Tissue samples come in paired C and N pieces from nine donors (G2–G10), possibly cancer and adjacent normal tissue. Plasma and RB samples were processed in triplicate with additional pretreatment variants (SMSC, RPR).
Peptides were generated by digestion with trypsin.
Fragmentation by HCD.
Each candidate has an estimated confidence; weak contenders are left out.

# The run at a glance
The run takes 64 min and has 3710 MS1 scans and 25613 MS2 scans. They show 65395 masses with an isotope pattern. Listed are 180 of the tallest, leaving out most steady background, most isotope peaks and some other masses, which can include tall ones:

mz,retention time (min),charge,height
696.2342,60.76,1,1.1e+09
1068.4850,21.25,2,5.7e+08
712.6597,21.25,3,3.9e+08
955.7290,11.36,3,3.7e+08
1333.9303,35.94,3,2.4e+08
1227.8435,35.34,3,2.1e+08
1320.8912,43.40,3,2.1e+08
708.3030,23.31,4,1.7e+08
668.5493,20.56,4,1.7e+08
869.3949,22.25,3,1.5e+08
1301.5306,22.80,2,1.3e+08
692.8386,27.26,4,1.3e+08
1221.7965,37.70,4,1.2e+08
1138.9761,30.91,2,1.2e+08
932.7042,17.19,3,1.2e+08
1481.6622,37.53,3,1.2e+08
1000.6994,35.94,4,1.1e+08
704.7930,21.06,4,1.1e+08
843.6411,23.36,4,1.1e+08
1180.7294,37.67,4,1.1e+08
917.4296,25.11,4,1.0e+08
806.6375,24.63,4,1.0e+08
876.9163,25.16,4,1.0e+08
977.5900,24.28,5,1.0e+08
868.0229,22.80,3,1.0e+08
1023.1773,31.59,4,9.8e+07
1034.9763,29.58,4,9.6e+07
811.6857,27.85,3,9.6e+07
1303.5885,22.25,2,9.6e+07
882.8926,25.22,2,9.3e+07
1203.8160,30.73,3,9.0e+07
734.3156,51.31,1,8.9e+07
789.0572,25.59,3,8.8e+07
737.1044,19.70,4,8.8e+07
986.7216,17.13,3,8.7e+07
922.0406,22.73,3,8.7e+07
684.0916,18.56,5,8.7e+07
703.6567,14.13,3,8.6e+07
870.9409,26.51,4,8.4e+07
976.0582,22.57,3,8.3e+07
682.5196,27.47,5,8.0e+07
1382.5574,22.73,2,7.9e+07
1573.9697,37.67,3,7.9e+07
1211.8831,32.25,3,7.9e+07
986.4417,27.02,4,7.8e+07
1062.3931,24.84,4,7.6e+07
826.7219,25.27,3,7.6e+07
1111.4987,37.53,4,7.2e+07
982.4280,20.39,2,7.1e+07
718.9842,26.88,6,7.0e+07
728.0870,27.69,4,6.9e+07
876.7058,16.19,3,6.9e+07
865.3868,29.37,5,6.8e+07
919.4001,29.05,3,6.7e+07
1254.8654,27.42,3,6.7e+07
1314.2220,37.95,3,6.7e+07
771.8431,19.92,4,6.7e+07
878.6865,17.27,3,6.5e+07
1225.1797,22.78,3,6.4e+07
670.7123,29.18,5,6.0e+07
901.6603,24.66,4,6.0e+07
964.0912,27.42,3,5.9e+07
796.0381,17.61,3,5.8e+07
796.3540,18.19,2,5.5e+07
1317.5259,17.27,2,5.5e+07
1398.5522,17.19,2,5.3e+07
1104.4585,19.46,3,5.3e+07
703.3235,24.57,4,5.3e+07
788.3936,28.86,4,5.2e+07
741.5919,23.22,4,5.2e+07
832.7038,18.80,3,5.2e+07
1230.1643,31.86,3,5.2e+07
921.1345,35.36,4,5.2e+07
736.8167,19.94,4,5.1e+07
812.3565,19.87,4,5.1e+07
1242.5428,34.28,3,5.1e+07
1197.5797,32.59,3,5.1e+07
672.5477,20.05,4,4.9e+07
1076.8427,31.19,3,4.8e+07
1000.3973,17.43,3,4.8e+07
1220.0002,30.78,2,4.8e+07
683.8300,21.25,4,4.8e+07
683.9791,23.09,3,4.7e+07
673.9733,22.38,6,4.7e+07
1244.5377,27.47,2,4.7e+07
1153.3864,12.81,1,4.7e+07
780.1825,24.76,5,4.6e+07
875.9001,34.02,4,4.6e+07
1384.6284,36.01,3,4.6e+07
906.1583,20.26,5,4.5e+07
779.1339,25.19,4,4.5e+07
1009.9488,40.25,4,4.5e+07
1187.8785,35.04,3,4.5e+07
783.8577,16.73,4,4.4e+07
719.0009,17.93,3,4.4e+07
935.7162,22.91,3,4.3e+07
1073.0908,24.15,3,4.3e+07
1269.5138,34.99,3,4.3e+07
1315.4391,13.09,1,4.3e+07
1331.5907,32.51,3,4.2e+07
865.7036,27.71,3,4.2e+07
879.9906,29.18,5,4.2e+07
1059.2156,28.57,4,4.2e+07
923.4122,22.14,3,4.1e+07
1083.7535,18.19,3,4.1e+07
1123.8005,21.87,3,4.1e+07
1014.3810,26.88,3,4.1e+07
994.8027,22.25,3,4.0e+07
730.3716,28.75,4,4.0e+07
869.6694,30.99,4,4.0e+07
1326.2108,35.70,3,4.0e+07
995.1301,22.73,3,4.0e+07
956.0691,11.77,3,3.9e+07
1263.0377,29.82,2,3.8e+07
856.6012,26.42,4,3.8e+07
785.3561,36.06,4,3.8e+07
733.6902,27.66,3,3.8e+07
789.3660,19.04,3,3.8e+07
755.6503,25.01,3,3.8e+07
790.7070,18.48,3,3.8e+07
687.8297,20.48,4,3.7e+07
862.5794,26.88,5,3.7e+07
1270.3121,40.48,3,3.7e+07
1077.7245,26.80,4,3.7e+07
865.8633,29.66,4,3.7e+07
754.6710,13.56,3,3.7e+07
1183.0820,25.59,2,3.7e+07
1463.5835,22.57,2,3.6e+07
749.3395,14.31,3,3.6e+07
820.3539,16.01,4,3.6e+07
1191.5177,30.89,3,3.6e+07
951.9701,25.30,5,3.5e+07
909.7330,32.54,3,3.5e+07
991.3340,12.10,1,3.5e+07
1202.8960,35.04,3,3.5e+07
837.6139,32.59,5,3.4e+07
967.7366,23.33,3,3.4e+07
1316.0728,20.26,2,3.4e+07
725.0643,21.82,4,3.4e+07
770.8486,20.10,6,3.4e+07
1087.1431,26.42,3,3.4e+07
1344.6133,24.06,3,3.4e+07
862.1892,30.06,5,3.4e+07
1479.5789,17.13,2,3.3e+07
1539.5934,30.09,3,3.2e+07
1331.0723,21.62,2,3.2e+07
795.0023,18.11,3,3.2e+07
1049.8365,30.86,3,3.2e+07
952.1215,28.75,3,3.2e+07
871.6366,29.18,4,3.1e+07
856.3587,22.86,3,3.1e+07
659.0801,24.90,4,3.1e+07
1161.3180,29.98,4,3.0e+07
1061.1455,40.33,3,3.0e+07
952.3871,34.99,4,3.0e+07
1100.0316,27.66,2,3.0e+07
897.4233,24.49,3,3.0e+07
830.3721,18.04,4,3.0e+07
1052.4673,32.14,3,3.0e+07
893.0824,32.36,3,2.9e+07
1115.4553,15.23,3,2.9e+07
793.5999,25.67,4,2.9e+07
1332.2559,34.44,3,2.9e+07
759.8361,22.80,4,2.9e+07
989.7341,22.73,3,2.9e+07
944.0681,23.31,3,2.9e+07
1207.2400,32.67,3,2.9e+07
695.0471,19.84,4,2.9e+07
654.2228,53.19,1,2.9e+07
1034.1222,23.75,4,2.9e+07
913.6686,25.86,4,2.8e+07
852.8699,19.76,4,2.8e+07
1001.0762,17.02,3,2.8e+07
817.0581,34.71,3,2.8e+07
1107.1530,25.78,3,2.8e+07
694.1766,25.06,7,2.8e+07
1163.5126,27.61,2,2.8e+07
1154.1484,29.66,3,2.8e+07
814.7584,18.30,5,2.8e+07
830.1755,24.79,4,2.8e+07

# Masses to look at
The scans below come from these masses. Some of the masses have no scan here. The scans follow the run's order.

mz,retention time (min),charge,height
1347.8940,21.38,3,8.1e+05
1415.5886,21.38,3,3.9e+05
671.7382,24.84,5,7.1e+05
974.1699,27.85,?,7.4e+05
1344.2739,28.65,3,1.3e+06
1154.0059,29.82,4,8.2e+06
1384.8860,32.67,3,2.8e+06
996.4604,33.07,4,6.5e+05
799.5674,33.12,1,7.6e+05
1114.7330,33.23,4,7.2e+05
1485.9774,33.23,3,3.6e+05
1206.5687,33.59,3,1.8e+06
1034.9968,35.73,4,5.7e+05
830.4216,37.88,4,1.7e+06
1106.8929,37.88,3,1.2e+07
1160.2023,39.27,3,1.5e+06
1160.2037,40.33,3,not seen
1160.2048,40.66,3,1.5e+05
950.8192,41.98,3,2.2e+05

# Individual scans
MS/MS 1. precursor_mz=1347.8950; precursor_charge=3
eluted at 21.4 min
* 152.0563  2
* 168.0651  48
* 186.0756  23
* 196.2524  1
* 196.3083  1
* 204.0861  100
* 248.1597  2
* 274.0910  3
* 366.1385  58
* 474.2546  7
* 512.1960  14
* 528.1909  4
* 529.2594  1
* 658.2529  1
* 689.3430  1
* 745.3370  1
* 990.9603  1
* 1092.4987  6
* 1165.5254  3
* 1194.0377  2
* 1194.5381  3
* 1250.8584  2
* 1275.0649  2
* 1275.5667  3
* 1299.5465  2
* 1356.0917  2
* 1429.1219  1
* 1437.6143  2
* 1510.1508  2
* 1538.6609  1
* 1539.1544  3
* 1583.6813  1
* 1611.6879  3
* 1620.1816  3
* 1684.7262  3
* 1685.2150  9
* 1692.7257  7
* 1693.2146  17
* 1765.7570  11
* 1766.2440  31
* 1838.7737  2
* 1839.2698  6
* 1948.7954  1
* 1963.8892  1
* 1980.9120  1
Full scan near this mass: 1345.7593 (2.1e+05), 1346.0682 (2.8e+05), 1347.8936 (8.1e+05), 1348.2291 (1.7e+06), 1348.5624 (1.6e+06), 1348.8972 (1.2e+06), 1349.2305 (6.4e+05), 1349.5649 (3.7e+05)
Ranked matches: {"GKDLDTDFTNNASQPETK, glycosylated (about 2061 Da of glycan, composition uncertain)": "90%"}
Peaks accounted for:
ion	m/z
HexNAc-2H2O	168.0651
HexNAc-H2O	186.0756
HexNAc	204.0861
y2	248.1597
HexHexNAc	366.1385
y4	474.2546
HexHexNAcFuc	512.1960
Hex2HexNAc	528.1909
b5	529.2594
y6	689.3430
b7	745.3370
Y0++	990.9603
Y1++	1092.4987
Y1+Fuc++	1165.5254
Y2++	1194.0377
Y2++ iso1	1194.5381
Y3++	1275.0649
Y3++ iso1	1275.5667
Y4++	1356.0917
Y0	1980.9120

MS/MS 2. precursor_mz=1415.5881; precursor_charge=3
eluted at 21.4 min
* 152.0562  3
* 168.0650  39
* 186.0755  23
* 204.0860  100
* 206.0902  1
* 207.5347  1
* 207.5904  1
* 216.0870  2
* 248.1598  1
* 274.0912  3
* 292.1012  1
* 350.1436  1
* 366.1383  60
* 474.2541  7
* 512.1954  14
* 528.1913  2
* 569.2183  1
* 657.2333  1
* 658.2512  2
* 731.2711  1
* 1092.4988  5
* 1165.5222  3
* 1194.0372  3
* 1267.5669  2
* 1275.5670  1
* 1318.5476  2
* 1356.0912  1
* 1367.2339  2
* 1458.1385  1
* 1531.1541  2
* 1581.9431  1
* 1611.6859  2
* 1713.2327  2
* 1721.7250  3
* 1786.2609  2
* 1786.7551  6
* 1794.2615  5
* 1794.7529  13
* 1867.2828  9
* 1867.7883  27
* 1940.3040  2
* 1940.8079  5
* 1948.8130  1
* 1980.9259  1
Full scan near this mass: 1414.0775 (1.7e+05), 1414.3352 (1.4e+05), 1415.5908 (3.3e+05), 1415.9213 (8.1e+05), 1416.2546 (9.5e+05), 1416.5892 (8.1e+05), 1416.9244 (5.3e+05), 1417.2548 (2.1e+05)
Ranked matches: unknown

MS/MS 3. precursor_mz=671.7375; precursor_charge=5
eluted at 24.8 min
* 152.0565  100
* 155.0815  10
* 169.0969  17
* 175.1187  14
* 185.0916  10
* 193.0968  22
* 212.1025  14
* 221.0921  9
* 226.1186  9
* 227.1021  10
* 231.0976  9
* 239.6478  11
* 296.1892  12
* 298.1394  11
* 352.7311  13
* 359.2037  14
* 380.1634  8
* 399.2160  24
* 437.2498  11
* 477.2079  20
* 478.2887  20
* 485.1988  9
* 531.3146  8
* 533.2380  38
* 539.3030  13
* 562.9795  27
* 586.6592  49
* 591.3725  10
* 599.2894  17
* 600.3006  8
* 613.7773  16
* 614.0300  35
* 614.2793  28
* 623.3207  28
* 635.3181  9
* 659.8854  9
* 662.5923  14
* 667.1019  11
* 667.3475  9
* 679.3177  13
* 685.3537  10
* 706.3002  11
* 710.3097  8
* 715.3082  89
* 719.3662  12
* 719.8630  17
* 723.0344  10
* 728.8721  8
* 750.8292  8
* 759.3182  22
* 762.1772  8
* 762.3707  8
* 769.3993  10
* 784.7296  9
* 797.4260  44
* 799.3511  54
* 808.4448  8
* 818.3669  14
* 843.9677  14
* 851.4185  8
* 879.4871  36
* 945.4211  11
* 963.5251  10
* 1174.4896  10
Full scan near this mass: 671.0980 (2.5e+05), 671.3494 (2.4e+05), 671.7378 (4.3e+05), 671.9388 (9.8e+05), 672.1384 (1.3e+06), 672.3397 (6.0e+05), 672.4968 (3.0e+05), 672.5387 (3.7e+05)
Ranked matches: {"RLAHLLASAQKEPEAAAPAPGTGGDSVC[Carbamidomethyl]GETHR": "90%"}
Peaks accounted for:
ion	m/z
int. PG	155.0815
int. AP	169.0969
y1	175.1187
int. APG	226.1186
int. EP	227.1021
int. ET	231.0976
b4++	239.6478
b5++	296.1892
int. PEA	298.1394
b6++	352.7311
y6++	380.1634
y14+++	477.2079
b4	478.2887
int. PGTGGD	485.1988
b10++	531.3146
y16+++	533.2380
b15+++	539.3030
b16+++	562.9795
b17+++	586.6592
b5	591.3725
y5	599.2894
b12++	659.8854
y14-H2O++	706.3002
y14++	715.3082
y15++	750.8292
y6	759.3182
y16++	799.3511
b15++	808.4448
b16++	843.9677
b17++	879.4871
y8	945.4211
b19++	963.5251
y11	1174.4896

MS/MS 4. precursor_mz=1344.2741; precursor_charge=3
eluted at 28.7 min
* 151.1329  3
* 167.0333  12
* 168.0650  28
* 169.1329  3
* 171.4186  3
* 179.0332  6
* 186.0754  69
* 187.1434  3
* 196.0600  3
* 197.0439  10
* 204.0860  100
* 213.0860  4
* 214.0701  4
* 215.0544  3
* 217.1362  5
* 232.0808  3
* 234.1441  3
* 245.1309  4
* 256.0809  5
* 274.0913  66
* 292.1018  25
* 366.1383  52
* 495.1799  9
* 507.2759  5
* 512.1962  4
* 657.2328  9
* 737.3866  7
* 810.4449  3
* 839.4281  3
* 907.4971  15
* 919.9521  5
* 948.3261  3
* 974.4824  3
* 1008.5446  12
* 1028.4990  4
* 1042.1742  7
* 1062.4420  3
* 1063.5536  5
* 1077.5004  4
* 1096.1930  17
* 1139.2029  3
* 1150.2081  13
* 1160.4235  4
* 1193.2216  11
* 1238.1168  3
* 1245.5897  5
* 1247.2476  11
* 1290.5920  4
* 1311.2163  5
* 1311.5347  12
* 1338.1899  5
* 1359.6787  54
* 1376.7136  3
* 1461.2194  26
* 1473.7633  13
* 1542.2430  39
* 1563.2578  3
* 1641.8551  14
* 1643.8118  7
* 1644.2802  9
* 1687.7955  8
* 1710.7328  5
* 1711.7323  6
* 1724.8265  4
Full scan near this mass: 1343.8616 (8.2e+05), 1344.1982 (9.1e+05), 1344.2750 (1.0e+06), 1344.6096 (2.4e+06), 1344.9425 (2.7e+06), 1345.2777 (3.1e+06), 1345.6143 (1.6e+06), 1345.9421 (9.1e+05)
Ranked matches: not identified

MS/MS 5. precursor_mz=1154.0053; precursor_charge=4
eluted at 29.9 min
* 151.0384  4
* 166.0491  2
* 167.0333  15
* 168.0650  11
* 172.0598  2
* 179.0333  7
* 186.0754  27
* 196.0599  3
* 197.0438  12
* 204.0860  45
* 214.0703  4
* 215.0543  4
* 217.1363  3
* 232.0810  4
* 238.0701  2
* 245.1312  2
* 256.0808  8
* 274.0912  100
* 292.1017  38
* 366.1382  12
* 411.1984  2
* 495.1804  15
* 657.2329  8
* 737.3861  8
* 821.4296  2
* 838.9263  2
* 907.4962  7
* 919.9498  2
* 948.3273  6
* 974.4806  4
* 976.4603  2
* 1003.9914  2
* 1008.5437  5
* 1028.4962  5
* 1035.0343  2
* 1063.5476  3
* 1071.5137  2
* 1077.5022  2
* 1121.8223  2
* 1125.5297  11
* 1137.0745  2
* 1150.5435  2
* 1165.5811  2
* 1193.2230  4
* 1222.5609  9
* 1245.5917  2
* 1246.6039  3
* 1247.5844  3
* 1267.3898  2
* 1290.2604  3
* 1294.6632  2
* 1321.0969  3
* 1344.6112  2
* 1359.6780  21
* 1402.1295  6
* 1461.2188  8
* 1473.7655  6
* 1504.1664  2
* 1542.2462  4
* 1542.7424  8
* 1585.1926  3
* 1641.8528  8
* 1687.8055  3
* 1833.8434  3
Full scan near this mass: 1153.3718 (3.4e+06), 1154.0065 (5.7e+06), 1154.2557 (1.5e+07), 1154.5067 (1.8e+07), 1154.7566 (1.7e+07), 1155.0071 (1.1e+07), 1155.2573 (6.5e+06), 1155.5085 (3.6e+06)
Ranked matches: not identified

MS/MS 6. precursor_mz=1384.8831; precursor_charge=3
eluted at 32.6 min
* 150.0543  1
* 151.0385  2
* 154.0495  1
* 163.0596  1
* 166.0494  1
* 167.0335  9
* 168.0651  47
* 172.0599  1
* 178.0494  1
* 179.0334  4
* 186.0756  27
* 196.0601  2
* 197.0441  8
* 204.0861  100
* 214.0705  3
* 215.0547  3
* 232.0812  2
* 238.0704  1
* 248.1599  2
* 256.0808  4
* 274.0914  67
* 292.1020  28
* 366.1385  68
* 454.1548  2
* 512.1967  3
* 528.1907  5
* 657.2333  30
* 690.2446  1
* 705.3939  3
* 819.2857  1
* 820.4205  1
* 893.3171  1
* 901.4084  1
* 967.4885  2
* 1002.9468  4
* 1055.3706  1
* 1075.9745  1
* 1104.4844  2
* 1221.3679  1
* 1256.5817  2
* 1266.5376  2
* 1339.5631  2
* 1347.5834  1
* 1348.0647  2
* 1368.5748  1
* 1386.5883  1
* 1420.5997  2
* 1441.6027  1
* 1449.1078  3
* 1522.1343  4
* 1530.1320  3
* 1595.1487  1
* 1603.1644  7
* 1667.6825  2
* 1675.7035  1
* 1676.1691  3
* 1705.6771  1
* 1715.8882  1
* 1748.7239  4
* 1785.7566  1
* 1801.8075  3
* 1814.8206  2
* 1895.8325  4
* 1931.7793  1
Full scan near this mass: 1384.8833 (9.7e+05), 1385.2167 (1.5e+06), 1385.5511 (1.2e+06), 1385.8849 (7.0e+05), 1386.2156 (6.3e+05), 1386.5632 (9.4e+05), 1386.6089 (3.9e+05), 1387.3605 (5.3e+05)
Ranked matches: {"TAVN[Glycan:HexNAc4Hex5Fuc1NeuAc2]C[Carbamidomethyl]SSDFDAC[Carbamidomethyl]LITK": "90%"}
Peaks accounted for:
ion	m/z
HexNAc-2H2O	168.0651
HexNAc-H2O	186.0756
HexNAc	204.0861
y2	248.1599
NeuAc-H2O	274.0914
NeuAc	292.1020
HexHexNAc	366.1385
HexHexNAcFuc	512.1967
Hex2HexNAc	528.1907
HexHexNAcNeuAc	657.2333
y6	705.3939
y7	820.4205
Y0++	901.4084
y8	967.4885
Y1++	1002.9468
Y1+Fuc++	1075.9745
Y2++	1104.4844
y11	1256.5817
Y4++	1266.5376
Y0	1801.8075

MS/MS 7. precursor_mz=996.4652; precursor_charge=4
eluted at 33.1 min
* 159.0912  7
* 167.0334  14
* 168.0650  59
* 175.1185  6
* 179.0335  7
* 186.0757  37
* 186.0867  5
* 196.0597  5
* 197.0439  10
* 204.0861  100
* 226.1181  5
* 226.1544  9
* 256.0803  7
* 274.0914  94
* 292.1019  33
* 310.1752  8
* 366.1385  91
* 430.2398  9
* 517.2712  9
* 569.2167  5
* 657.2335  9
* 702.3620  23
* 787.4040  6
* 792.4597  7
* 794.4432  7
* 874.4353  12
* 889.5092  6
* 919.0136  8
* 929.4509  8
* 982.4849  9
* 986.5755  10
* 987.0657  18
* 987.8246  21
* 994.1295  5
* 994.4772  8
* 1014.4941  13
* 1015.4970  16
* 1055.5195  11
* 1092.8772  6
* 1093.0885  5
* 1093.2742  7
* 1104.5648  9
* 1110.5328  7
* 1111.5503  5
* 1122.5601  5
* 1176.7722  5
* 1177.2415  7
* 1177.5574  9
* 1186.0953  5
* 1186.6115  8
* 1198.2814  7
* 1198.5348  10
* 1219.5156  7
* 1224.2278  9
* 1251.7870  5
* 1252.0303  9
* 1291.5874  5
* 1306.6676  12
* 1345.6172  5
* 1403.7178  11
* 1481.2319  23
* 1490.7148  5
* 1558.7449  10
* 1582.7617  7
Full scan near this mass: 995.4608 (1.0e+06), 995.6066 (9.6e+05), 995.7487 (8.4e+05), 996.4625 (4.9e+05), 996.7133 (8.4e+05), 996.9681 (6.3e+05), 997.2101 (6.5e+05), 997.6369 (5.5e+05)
Ranked matches: unidentified

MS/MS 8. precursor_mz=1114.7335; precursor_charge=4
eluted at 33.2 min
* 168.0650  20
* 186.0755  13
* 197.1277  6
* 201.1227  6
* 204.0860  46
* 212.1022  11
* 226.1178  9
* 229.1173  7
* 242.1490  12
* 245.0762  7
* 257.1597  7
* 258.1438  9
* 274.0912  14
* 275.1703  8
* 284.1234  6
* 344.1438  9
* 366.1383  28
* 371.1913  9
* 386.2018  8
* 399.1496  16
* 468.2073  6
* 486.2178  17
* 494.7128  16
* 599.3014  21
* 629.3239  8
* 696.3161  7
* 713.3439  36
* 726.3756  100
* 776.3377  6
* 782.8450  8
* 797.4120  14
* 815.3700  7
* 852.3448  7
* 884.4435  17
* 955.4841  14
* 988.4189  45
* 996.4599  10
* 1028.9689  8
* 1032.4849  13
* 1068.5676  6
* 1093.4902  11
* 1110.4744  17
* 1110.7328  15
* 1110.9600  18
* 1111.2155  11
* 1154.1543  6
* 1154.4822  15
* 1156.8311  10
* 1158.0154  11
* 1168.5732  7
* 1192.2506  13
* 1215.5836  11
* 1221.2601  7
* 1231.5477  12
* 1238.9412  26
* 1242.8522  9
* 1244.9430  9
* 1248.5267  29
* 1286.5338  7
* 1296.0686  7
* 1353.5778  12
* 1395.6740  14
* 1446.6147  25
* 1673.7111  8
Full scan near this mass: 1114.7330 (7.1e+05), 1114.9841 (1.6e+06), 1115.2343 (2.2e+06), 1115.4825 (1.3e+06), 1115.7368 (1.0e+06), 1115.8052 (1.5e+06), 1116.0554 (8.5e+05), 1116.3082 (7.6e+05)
Ranked matches: {"AAVEDINPADDPNNQGEDEFEEAEQVREENLPDENEEQK": "90%"}
Peaks accounted for:
ion	m/z
b3	242.1490
y2-H2O	257.1597
y2-NH3	258.1438
y2	275.1703
int. PAD	284.1234
int. VED	344.1438
b4	371.1913
y3-H2O	386.2018
int. PADD	399.1496
b5-H2O	468.2073
b5	486.2178
y8++	494.7128
b6	599.3014
b7-NH3	696.3161
b7	713.3439
y6	776.3377
y13++	815.3700
y8	988.4189
b10	996.4599
y17++	1028.9689
y18++	1093.4902
precursor-NH3++++	1110.4744
precursor-NH3++++ iso1	1110.7328
y29+++	1154.1543
y29+++ iso1	1154.4822
y19++	1158.0154
y20++	1231.5477
y32+++	1248.5267
y33+++	1286.5338
y21++	1296.0686
y22++	1353.5778
y24++	1446.6147

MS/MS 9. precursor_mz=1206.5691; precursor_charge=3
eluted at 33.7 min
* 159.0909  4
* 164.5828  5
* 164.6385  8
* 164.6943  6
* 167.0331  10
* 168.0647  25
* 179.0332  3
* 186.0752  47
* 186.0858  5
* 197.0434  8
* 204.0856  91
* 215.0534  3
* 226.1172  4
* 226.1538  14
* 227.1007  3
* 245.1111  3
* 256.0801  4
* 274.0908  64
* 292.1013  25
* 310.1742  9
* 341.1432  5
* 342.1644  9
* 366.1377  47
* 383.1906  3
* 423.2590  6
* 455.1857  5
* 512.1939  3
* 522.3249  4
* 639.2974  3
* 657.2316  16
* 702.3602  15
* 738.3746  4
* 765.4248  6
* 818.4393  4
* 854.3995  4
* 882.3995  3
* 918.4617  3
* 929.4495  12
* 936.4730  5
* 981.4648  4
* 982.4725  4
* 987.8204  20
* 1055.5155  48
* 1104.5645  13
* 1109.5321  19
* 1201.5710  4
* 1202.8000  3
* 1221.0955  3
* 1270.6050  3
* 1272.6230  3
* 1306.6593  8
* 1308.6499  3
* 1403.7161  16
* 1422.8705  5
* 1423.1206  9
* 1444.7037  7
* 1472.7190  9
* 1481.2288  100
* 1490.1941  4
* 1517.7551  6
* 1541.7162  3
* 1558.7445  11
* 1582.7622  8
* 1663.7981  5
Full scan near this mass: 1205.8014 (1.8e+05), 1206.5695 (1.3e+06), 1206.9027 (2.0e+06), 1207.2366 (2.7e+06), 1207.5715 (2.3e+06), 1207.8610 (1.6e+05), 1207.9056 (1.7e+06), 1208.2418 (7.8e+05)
Ranked matches: {"GQTPKPEPTPAPQDNPPVTEDGWVIYK plus O-linked sugar of composition HexNAc1Hex1NeuAc1 (+656.228 Da), site not determined": "90%"}
Peaks accounted for:
ion	m/z
immonium W	159.0909
HexNAc-2H2O	168.0647
HexNAc-H2O	186.0752
b2	186.0858
HexNAc	204.0856
int. PQ	226.1172
int. PK	226.1538
int. PE	227.1007
NeuAc-H2O	274.0908
NeuAc	292.1013
y2	310.1742
int. PQD	341.1432
HexHexNAc	366.1377
y3	423.2590
int. PQDN	455.1857
y4	522.3249
int. PPVTED	639.2974
HexHexNAcNeuAc	657.2316
y12++	702.3602
b7	738.3746
y6	765.4248
b9-H2O	918.4617
y16++	929.4495
b9	936.4730
Y0+++	987.8204
b11	1104.5645
y11	1306.6593
y12	1403.7161
b14	1444.7037
Y0++	1481.2288
y13	1517.7551
b15-NH3	1541.7162
b15	1558.7445
Y1++	1582.7622

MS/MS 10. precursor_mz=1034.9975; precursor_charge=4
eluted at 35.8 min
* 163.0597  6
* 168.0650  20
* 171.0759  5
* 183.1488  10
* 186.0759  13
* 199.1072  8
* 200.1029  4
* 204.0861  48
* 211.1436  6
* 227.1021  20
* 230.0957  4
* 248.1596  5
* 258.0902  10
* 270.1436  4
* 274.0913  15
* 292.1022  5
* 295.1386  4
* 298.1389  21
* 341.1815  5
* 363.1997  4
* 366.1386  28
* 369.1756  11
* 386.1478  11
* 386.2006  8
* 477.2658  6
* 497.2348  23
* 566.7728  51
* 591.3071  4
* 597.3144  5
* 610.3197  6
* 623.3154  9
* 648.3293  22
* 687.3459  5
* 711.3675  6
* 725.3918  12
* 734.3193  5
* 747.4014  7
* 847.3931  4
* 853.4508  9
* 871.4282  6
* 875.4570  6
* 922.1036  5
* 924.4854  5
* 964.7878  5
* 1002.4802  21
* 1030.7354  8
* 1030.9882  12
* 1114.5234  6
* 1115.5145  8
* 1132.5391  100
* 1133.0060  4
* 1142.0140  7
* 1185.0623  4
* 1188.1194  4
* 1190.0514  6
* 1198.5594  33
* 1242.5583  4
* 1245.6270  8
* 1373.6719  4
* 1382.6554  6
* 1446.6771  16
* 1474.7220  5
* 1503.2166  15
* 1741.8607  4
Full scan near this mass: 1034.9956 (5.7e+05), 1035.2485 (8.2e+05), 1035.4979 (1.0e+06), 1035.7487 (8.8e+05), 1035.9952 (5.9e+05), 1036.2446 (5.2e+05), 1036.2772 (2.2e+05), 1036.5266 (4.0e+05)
Ranked matches: {"LPPEGDTHLFETNQMTQQGTGIPEAAQLPC[Carbamidomethyl]QVGNTQTK": "90%"}
Peaks accounted for:
ion	m/z
a2	183.1488
int. PE-CO	199.1072
int. AQ	200.1029
b2	211.1436
int. PE	227.1021
int. PC[Carbamidomethyl]-CO	230.0957
y2	248.1596
int. PC[Carbamidomethyl]	258.0902
int. PEA	298.1389
int. PEAA	369.1756
int. PC[Carbamidomethyl]Q	386.1478
y4	477.2658
int. PEAAQ	497.2348
y10++	566.7728
y5	591.3071
int. PEAAQL	610.3197
y11++	623.3154
y6	648.3293
y12++	687.3459
y7	747.4014
b8	847.3931
y16++	871.4282
y8	875.4570
precursor-NH3++++	1030.7354
precursor-NH3++++ iso1	1030.9882
y10-H2O	1114.5234
y10-NH3	1115.5145
y10	1132.5391
b21-H2O++	1133.0060
b21++	1142.0140
b22-NH3++	1190.0514
b22++	1198.5594
y11	1245.6270
y12	1373.6719
b26++	1382.6554
b27++	1446.6771
b28++	1503.2166
y16	1741.8607

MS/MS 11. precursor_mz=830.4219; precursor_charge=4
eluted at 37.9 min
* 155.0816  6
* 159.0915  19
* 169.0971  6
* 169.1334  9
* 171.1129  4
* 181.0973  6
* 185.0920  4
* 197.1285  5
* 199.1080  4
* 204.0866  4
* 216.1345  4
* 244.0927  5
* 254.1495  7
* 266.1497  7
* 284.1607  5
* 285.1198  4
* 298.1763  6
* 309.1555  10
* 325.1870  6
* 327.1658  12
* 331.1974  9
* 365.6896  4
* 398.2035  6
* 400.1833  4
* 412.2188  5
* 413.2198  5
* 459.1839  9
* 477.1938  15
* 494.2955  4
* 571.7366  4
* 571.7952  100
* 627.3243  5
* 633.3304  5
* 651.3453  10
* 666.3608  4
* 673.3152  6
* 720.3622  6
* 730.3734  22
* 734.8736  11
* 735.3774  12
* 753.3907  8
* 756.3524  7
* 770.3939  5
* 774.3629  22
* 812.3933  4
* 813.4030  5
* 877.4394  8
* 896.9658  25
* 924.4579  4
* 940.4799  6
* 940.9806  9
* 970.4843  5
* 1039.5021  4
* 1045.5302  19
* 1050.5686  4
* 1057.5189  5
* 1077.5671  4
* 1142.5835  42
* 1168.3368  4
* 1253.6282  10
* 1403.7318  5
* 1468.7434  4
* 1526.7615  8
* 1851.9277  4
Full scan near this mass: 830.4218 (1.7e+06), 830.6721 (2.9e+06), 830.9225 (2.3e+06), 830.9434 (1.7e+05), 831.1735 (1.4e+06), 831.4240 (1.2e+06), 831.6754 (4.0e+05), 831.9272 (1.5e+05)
Ranked matches: {"SSSSQPVTPVSPVWSPGVAPTQPPAFPTSNPSK": "99%"}
Peaks accounted for:
ion	m/z
int. PG	155.0816
immonium W	159.0915
int. AP	169.0971
int. PV-CO	169.1334
int. VA	171.1129
int. TP-H2O	181.0973
int. SP	185.0920
int. PV	197.1285
int. TP	199.1080
y2-H2O	216.1345
b3-H2O	244.0927
int. PGV	254.1495
int. PPA	266.1497
int. PVS	284.1607
int. PVT	298.1763
int. PTQ-H2O	309.1555
int. QPV	325.1870
int. PTQ	327.1658
y3	331.1974
y7++	365.6896
int. APTQ	398.2035
int. SSQP	400.1833
int. SQPV	412.2188
int. PPAF	413.2198
b5-H2O	459.1839
b5	477.1938
int. PVTPV	494.2955
y11++	571.7952
int. PVSPVW	666.3608
b7	673.3152
y7	730.3734
y14++	734.8736
y14++ iso1	735.3774
b8-H2O	756.3524
y15++	770.3939
b8	774.3629
y8	877.4394
y18++	896.9658
y19++	940.4799
y19++ iso1	940.9806
b10	970.4843
b11-H2O	1039.5021
y10	1045.5302
b11	1057.5189
y11	1142.5835
b13	1253.6282
y14	1468.7434
b15	1526.7615

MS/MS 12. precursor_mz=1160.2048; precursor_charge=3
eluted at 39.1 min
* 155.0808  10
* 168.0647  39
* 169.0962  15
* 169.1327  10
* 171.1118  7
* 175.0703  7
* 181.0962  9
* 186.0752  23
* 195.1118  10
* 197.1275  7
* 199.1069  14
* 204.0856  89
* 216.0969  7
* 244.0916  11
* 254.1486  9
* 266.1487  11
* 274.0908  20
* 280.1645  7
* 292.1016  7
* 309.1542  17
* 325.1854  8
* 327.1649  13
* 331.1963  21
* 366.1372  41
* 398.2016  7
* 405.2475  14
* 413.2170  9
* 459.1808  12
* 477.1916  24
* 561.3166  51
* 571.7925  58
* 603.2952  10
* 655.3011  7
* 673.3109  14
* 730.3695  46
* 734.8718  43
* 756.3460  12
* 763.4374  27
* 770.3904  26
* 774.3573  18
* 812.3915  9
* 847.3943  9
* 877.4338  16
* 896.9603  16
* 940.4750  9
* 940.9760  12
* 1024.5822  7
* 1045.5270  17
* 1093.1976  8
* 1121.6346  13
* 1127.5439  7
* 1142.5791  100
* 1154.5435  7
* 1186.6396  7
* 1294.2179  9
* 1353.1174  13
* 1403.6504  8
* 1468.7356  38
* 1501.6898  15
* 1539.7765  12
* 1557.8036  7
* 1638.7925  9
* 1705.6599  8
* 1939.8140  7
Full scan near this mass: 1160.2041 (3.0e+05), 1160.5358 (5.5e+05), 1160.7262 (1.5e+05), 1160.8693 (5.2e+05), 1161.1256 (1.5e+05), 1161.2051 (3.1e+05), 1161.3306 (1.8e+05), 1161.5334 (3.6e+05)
Relative to scan 11, this peptide measures about 159.93 Da heavier. Shared peaks include that scan's y8, y10, y11, y11++, y14, y14++, y15++ and y18++.
Ranked matches: {"SSSSQPVTPVS[Phospho]PVWS[Phospho]PGVAPTQPPAFPTSNPSK": "80%"}
Peaks accounted for:
ion	m/z
int. PG	155.0808
int. AP	169.0962
int. PV-CO	169.1327
int. VA	171.1118
b2	175.0703
int. TP-H2O	181.0962
int. PP	195.1118
int. PV	197.1275
int. TP	199.1069
int. SQ	216.0969
b3-H2O	244.0916
int. PGV	254.1486
int. PPA	266.1487
int. PTQ-H2O	309.1542
int. QPV	325.1854
int. PTQ	327.1649
y3	331.1963
int. APTQ	398.2016
int. PPAF	413.2170
b5-H2O	459.1808
b5	477.1916
y11++	571.7925
b7-H2O	655.3011
b7	673.3109
y7	730.3695
y14++	734.8718
b8-H2O	756.3460
y15++	770.3904
b8	774.3573
y8	877.4338
y18++	896.9603
y10	1045.5270
precursor-H3PO4+++	1127.5439
y11	1142.5791
y25++	1353.1174
y26++	1403.6504
y14	1468.7356
y28++	1501.6898
y15	1539.7765
b18	1939.8140

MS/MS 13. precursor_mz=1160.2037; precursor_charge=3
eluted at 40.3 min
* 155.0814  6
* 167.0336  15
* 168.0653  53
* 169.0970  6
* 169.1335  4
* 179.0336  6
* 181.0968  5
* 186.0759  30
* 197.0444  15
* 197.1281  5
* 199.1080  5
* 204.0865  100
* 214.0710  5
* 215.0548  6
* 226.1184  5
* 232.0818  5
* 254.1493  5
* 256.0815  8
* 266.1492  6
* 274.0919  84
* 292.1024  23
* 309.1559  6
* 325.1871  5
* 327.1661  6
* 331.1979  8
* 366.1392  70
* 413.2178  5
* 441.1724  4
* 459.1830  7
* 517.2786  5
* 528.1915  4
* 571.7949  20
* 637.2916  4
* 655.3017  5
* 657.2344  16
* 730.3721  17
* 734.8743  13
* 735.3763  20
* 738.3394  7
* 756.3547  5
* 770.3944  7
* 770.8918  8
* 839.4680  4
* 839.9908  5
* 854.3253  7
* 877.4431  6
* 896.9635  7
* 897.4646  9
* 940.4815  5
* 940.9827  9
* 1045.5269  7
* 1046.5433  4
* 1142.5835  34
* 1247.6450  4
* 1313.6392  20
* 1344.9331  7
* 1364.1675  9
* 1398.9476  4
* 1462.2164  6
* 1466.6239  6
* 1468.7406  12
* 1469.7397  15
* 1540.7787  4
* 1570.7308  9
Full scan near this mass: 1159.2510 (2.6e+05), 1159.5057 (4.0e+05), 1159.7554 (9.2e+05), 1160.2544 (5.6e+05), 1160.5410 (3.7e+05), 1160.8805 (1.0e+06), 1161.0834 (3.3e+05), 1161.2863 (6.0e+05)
Ranked matches: {"S[Phospho]SSSQPVTPVS[Phospho]PVWSPGVAPTQPPAFPTSNPSK": "35%", "SSSS[Phospho]QPVTPVS[Phospho]PVWSPGVAPTQPPAFPTSNPSK": "15%", "SSSSQPVT[Phospho]PVS[Phospho]PVWSPGVAPTQPPAFPTSNPSK": "10%", "SS[Phospho]SSQPVTPVS[Phospho]PVWSPGVAPTQPPAFPTSNPSK": "5%"}
Peaks accounted for (first sequence):
ion	m/z
y3	331.1979
b5-H3PO4	459.1830
y11++	571.7949
b7-H3PO4	655.3017
y7	730.3721
y14++	734.8743
y14++ iso1	735.3763
b8-H3PO4	756.3547
y15++	770.3944
y15++ iso1	770.8918
b8	854.3253
y8	877.4431
y18++	896.9635
y18++ iso1	897.4646
y19++	940.4815
y19++ iso1	940.9827
y10	1045.5269
y11	1142.5835
y14	1468.7406
y14 iso1	1469.7397

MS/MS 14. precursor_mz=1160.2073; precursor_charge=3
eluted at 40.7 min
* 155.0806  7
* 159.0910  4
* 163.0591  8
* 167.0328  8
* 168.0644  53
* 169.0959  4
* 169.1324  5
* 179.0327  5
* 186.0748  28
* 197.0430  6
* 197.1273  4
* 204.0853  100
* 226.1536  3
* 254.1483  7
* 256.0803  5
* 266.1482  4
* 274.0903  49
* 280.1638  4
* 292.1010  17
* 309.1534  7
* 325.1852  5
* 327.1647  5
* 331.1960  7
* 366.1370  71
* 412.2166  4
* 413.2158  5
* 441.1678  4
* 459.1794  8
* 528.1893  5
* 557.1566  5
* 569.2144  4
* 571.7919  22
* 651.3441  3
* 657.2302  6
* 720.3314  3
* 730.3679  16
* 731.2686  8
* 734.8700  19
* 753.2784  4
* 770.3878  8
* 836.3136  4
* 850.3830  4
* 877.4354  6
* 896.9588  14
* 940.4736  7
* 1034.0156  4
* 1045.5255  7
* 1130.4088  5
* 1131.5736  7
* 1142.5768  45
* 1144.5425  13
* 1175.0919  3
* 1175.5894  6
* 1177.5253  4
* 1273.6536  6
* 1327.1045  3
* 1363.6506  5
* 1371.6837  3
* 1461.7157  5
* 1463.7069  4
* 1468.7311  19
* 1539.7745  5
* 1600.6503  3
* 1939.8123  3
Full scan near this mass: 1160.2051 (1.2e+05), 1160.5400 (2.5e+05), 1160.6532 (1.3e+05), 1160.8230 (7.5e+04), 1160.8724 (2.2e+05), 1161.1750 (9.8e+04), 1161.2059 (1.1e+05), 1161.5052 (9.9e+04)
Ranked matches: {"S[Phospho]SSSQPVT[Phospho]PVSPVWSPGVAPTQPPAFPTSNPSK": "45%", "SSSS[Phospho]QPVT[Phospho]PVSPVWSPGVAPTQPPAFPTSNPSK": "15%", "SS[Phospho]SSQPVT[Phospho]PVSPVWSPGVAPTQPPAFPTSNPSK": "15%", "SSS[Phospho]SQPVT[Phospho]PVSPVWSPGVAPTQPPAFPTSNPSK": "10%"}
Peaks accounted for (first sequence):
ion	m/z
immonium W	159.0910
int. PGV	254.1483
int. PPA	266.1482
int. PTQ-H2O	309.1534
int. QPV	325.1852
int. PTQ	327.1647
y3	331.1960
int. SQPV	412.2166
int. PPAF	413.2158
b5-H3PO4	459.1794
b5	557.1566
y11++	571.7919
y7	730.3679
y14++	734.8700
b7	753.2784
y15++	770.3878
b8-H3PO4	836.3136
y8	877.4354
y18++	896.9588
y19++	940.4736
y10	1045.5255
b10	1130.4088
y22++	1131.5736
y11	1142.5768
y23++	1175.0919
y23++ iso1	1175.5894
y26++	1363.6506
y13	1371.6837
y28++	1461.7157
y14	1468.7311
y15	1539.7745
b18	1939.8123

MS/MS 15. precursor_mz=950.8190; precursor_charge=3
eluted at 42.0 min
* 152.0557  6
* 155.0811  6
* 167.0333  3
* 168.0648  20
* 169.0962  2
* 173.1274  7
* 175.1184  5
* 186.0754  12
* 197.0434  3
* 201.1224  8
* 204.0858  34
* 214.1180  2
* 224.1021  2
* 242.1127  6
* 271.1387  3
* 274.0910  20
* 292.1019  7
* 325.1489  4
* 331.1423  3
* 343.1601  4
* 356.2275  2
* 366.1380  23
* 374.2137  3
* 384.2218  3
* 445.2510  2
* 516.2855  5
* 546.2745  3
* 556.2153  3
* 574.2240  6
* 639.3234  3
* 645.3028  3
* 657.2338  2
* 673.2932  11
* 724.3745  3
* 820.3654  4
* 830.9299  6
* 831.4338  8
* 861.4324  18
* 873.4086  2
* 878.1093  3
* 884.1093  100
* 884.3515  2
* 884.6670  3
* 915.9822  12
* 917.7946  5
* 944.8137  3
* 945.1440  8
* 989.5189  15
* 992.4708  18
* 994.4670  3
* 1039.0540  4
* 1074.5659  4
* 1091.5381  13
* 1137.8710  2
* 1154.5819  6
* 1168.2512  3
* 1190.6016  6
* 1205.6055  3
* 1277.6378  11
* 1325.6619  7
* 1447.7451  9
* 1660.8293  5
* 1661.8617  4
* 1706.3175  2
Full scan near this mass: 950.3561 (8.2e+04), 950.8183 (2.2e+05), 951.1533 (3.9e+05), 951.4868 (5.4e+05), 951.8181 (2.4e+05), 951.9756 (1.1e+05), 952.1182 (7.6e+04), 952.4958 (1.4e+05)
Ranked matches: {"VTPGSTC[Carbamidomethyl]AVFGLGGVGLSVVMGC[Carbamidomethyl]KAAGAAR": "99%"}
Peaks accounted for:
ion	m/z
a2	173.1274
y1	175.1184
b2	201.1224
int. GGV	214.1180
int. PGS-H2O	224.1021
int. PGS	242.1127
int. GGVG	271.1387
int. C[Carbamidomethyl]AV	331.1423
int. TPGS	343.1601
y4	374.2137
y5	445.2510
y6	516.2855
y11++	546.2745
int. PGSTC[Carbamidomethyl]A	574.2240
y13++	639.3234
y15++	724.3745
y18++	830.9299
y18++ iso1	831.4338
y9	861.4324
b9	873.4086
y28+++	884.1093
y20++	915.9822
y29+++	917.7946
precursor-H2O+++	944.8137
precursor-NH3+++	945.1440
y21++	989.5189
y10	992.4708
y22++	1039.0540
y23++	1074.5659
y11	1091.5381
y24++	1154.5819
y13	1277.6378
y28++	1325.6619
y15	1447.7451
b18	1660.8293

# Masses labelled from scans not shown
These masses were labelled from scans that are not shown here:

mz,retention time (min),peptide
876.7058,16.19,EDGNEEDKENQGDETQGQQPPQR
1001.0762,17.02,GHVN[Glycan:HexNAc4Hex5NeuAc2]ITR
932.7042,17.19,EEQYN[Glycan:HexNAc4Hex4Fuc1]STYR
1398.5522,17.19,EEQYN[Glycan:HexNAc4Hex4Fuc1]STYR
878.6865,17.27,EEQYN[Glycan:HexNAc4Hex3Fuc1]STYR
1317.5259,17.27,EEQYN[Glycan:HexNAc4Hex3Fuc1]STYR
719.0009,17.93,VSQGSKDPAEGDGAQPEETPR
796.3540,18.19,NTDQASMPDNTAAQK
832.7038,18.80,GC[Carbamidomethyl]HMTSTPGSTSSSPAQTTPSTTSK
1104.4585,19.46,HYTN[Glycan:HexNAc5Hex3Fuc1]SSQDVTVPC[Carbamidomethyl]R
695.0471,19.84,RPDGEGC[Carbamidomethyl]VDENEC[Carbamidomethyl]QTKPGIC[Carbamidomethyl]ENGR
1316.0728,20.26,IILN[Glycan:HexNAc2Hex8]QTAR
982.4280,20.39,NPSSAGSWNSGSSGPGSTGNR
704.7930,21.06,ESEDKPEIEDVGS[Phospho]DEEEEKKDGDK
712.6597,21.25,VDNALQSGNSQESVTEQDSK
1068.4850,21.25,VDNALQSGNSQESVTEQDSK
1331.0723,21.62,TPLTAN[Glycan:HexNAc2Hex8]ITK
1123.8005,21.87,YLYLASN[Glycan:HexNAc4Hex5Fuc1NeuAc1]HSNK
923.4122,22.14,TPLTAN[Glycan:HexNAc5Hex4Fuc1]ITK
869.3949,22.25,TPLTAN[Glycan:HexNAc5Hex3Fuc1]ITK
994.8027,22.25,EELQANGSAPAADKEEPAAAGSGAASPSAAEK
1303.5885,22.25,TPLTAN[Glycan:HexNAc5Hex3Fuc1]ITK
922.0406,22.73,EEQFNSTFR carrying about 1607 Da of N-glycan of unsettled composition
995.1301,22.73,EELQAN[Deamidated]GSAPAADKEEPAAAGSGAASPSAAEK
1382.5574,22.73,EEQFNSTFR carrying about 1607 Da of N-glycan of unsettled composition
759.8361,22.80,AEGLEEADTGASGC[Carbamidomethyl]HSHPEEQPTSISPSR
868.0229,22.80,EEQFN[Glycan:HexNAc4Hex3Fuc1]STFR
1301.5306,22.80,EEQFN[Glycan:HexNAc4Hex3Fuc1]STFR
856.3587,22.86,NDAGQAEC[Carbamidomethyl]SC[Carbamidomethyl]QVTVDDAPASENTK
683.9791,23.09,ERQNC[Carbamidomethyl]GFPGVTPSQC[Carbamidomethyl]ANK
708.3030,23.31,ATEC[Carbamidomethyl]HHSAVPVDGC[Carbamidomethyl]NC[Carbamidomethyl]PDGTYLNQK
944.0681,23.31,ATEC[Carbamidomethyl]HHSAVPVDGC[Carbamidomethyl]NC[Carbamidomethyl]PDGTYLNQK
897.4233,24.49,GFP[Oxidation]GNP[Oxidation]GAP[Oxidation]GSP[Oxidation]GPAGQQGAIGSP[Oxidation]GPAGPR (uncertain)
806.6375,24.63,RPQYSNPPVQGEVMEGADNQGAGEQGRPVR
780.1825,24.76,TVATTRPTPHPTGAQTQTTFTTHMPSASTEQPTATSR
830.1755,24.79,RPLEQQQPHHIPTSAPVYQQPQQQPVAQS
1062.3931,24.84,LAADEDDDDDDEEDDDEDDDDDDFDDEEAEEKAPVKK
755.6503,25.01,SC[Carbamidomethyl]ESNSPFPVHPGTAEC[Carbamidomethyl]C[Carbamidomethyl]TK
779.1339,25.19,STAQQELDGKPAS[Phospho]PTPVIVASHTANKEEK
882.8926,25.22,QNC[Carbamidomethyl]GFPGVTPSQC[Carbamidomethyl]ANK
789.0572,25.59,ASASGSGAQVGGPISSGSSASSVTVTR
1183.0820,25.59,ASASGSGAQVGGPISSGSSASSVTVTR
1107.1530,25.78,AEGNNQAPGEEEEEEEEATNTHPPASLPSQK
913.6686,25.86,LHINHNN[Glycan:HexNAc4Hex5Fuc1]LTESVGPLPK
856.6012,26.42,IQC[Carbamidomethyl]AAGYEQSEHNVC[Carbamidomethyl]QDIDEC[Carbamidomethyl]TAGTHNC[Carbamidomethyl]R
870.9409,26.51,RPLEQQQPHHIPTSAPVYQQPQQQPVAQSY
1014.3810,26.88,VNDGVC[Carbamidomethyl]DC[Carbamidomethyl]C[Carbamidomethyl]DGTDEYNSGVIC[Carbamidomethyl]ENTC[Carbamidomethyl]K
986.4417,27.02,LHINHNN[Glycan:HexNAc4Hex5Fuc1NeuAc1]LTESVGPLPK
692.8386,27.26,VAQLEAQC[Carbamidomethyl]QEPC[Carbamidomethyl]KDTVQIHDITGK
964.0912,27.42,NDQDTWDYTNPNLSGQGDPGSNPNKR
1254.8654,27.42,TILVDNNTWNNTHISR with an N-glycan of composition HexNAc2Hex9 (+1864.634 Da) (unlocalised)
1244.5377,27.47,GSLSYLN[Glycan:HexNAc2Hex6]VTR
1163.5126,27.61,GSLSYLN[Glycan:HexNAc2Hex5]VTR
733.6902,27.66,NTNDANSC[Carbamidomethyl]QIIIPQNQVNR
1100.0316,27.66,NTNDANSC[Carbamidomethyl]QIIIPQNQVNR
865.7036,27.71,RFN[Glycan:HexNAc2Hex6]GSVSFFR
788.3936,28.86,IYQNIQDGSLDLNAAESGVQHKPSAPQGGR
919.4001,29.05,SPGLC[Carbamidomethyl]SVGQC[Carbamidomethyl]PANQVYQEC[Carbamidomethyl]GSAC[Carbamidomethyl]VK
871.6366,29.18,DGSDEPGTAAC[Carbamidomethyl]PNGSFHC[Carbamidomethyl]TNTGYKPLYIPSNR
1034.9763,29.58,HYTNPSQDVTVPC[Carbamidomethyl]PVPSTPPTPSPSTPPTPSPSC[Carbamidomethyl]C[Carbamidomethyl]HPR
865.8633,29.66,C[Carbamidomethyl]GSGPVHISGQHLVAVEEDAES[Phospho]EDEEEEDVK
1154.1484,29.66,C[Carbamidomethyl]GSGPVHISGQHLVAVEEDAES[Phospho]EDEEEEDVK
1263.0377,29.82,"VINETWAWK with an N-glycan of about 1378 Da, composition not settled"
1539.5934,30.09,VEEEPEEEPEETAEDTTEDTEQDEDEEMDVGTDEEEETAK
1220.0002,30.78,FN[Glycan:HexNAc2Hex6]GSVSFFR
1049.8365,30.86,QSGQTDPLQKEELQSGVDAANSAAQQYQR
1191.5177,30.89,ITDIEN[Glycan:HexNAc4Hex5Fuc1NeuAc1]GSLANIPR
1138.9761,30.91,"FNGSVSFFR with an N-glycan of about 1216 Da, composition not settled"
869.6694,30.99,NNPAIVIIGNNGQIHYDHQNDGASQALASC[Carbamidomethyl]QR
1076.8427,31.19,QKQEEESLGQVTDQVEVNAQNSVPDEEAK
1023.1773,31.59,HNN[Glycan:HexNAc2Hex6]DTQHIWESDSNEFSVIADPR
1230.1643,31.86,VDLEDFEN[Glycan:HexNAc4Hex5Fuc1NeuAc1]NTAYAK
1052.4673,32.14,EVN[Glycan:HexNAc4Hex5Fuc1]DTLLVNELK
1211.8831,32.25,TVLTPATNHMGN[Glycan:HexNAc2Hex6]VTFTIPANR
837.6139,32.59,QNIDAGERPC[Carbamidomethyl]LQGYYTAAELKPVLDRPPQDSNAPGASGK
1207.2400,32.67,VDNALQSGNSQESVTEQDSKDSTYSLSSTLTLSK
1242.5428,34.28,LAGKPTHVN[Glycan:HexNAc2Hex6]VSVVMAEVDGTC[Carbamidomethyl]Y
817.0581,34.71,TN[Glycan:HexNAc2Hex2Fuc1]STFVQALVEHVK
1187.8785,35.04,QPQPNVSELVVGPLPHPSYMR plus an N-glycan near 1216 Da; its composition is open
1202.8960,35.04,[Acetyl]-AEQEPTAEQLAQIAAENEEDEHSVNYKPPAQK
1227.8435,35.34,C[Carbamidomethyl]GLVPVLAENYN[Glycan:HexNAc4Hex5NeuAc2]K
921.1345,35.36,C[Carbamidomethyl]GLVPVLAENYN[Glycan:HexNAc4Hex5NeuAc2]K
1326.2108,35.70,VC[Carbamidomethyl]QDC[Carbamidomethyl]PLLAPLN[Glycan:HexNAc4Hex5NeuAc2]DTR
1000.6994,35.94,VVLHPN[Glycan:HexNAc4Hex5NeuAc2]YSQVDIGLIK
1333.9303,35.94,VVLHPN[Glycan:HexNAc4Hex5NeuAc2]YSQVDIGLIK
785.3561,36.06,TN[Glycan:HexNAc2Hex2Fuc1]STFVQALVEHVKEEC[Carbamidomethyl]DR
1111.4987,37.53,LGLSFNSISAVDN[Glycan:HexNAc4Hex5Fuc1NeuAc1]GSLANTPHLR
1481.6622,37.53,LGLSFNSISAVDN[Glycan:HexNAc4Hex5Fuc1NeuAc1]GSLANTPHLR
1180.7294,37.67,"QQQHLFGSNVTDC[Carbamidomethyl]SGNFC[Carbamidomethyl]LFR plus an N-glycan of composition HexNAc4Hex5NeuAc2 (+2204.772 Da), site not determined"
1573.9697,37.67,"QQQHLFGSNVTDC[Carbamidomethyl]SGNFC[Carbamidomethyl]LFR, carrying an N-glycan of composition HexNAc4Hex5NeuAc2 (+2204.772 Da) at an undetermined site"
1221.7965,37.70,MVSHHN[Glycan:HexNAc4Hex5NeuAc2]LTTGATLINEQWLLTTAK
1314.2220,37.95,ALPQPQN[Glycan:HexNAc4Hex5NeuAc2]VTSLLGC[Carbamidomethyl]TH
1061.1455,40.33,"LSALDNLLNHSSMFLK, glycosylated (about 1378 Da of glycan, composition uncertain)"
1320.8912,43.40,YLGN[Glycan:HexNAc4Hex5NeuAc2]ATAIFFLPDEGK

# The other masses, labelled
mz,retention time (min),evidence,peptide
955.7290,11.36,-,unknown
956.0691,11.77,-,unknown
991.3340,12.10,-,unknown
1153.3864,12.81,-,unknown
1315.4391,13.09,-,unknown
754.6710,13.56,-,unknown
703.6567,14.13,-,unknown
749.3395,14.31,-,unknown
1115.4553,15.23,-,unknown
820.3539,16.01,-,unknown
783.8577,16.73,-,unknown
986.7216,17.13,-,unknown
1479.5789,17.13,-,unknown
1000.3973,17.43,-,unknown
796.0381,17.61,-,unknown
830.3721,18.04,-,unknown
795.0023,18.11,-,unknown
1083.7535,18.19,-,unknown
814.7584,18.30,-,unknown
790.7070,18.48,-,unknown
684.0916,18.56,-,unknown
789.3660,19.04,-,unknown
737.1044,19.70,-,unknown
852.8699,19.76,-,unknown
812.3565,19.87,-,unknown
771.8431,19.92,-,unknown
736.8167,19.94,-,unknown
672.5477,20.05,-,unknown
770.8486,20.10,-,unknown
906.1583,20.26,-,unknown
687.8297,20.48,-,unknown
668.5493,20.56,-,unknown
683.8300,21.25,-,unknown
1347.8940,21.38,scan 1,GKDLDTDFTNNASQPETK plus an N-glycan near 2061 Da; its composition is open
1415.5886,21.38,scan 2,unknown
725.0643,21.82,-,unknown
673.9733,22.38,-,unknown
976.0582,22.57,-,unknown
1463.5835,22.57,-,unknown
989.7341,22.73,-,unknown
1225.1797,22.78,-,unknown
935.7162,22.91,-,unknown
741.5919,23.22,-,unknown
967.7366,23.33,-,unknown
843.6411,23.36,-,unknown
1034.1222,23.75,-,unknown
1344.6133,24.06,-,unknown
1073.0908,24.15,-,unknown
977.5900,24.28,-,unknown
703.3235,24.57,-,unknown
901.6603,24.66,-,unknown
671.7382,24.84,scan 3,RLAHLLASAQKEPEAAAPAPGTGGDSVC[Carbamidomethyl]GETHR
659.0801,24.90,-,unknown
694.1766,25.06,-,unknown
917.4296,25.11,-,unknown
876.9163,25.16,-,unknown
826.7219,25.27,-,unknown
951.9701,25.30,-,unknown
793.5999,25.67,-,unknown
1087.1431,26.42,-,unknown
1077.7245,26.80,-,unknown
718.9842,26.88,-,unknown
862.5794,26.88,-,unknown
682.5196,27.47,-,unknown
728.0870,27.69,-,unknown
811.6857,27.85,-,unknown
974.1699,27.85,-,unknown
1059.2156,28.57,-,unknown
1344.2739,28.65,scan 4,unknown
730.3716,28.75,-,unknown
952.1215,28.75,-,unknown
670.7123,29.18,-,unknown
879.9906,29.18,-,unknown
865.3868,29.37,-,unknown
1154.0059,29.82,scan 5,unknown
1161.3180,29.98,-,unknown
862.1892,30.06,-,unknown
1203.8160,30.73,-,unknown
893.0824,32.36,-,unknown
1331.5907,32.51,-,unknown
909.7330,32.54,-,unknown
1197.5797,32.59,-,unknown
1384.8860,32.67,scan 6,TAVN[Glycan:HexNAc4Hex5Fuc1NeuAc2]C[Carbamidomethyl]SSDFDAC[Carbamidomethyl]LITK
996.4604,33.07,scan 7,unknown
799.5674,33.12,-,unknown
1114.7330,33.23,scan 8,AAVEDINPADDPNNQGEDEFEEAEQVREENLPDENEEQK
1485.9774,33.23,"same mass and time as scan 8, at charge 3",AAVEDINPADDPNNQGEDEFEEAEQVREENLPDENEEQK
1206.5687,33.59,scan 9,"GQTPKPEPTPAPQDNPPVTEDGWVIYK, carrying O-linked sugar of composition HexNAc1Hex1NeuAc1 (+656.228 Da) at an undetermined site"
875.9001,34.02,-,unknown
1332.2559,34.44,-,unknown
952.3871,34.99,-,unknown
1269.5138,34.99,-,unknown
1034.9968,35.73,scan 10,LPPEGDTHLFETNQMTQQGTGIPEAAQLPC[Carbamidomethyl]QVGNTQTK
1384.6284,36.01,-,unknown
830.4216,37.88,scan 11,SSSSQPVTPVSPVWSPGVAPTQPPAFPTSNPSK
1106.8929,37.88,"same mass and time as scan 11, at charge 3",SSSSQPVTPVSPVWSPGVAPTQPPAFPTSNPSK
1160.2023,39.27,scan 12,SSSSQPVTPVS[Phospho]PVWS[Phospho]PGVAPTQPPAFPTSNPSK (uncertain)
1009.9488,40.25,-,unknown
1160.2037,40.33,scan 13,S[Phospho]SSSQPVTPVS[Phospho]PVWSPGVAPTQPPAFPTSNPSK (only a guess)
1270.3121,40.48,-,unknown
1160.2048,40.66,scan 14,S[Phospho]SSSQPVT[Phospho]PVSPVWSPGVAPTQPPAFPTSNPSK (site uncertain)
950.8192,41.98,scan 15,VTPGSTC[Carbamidomethyl]AVFGLGGVGLSVVMGC[Carbamidomethyl]KAAGAAR
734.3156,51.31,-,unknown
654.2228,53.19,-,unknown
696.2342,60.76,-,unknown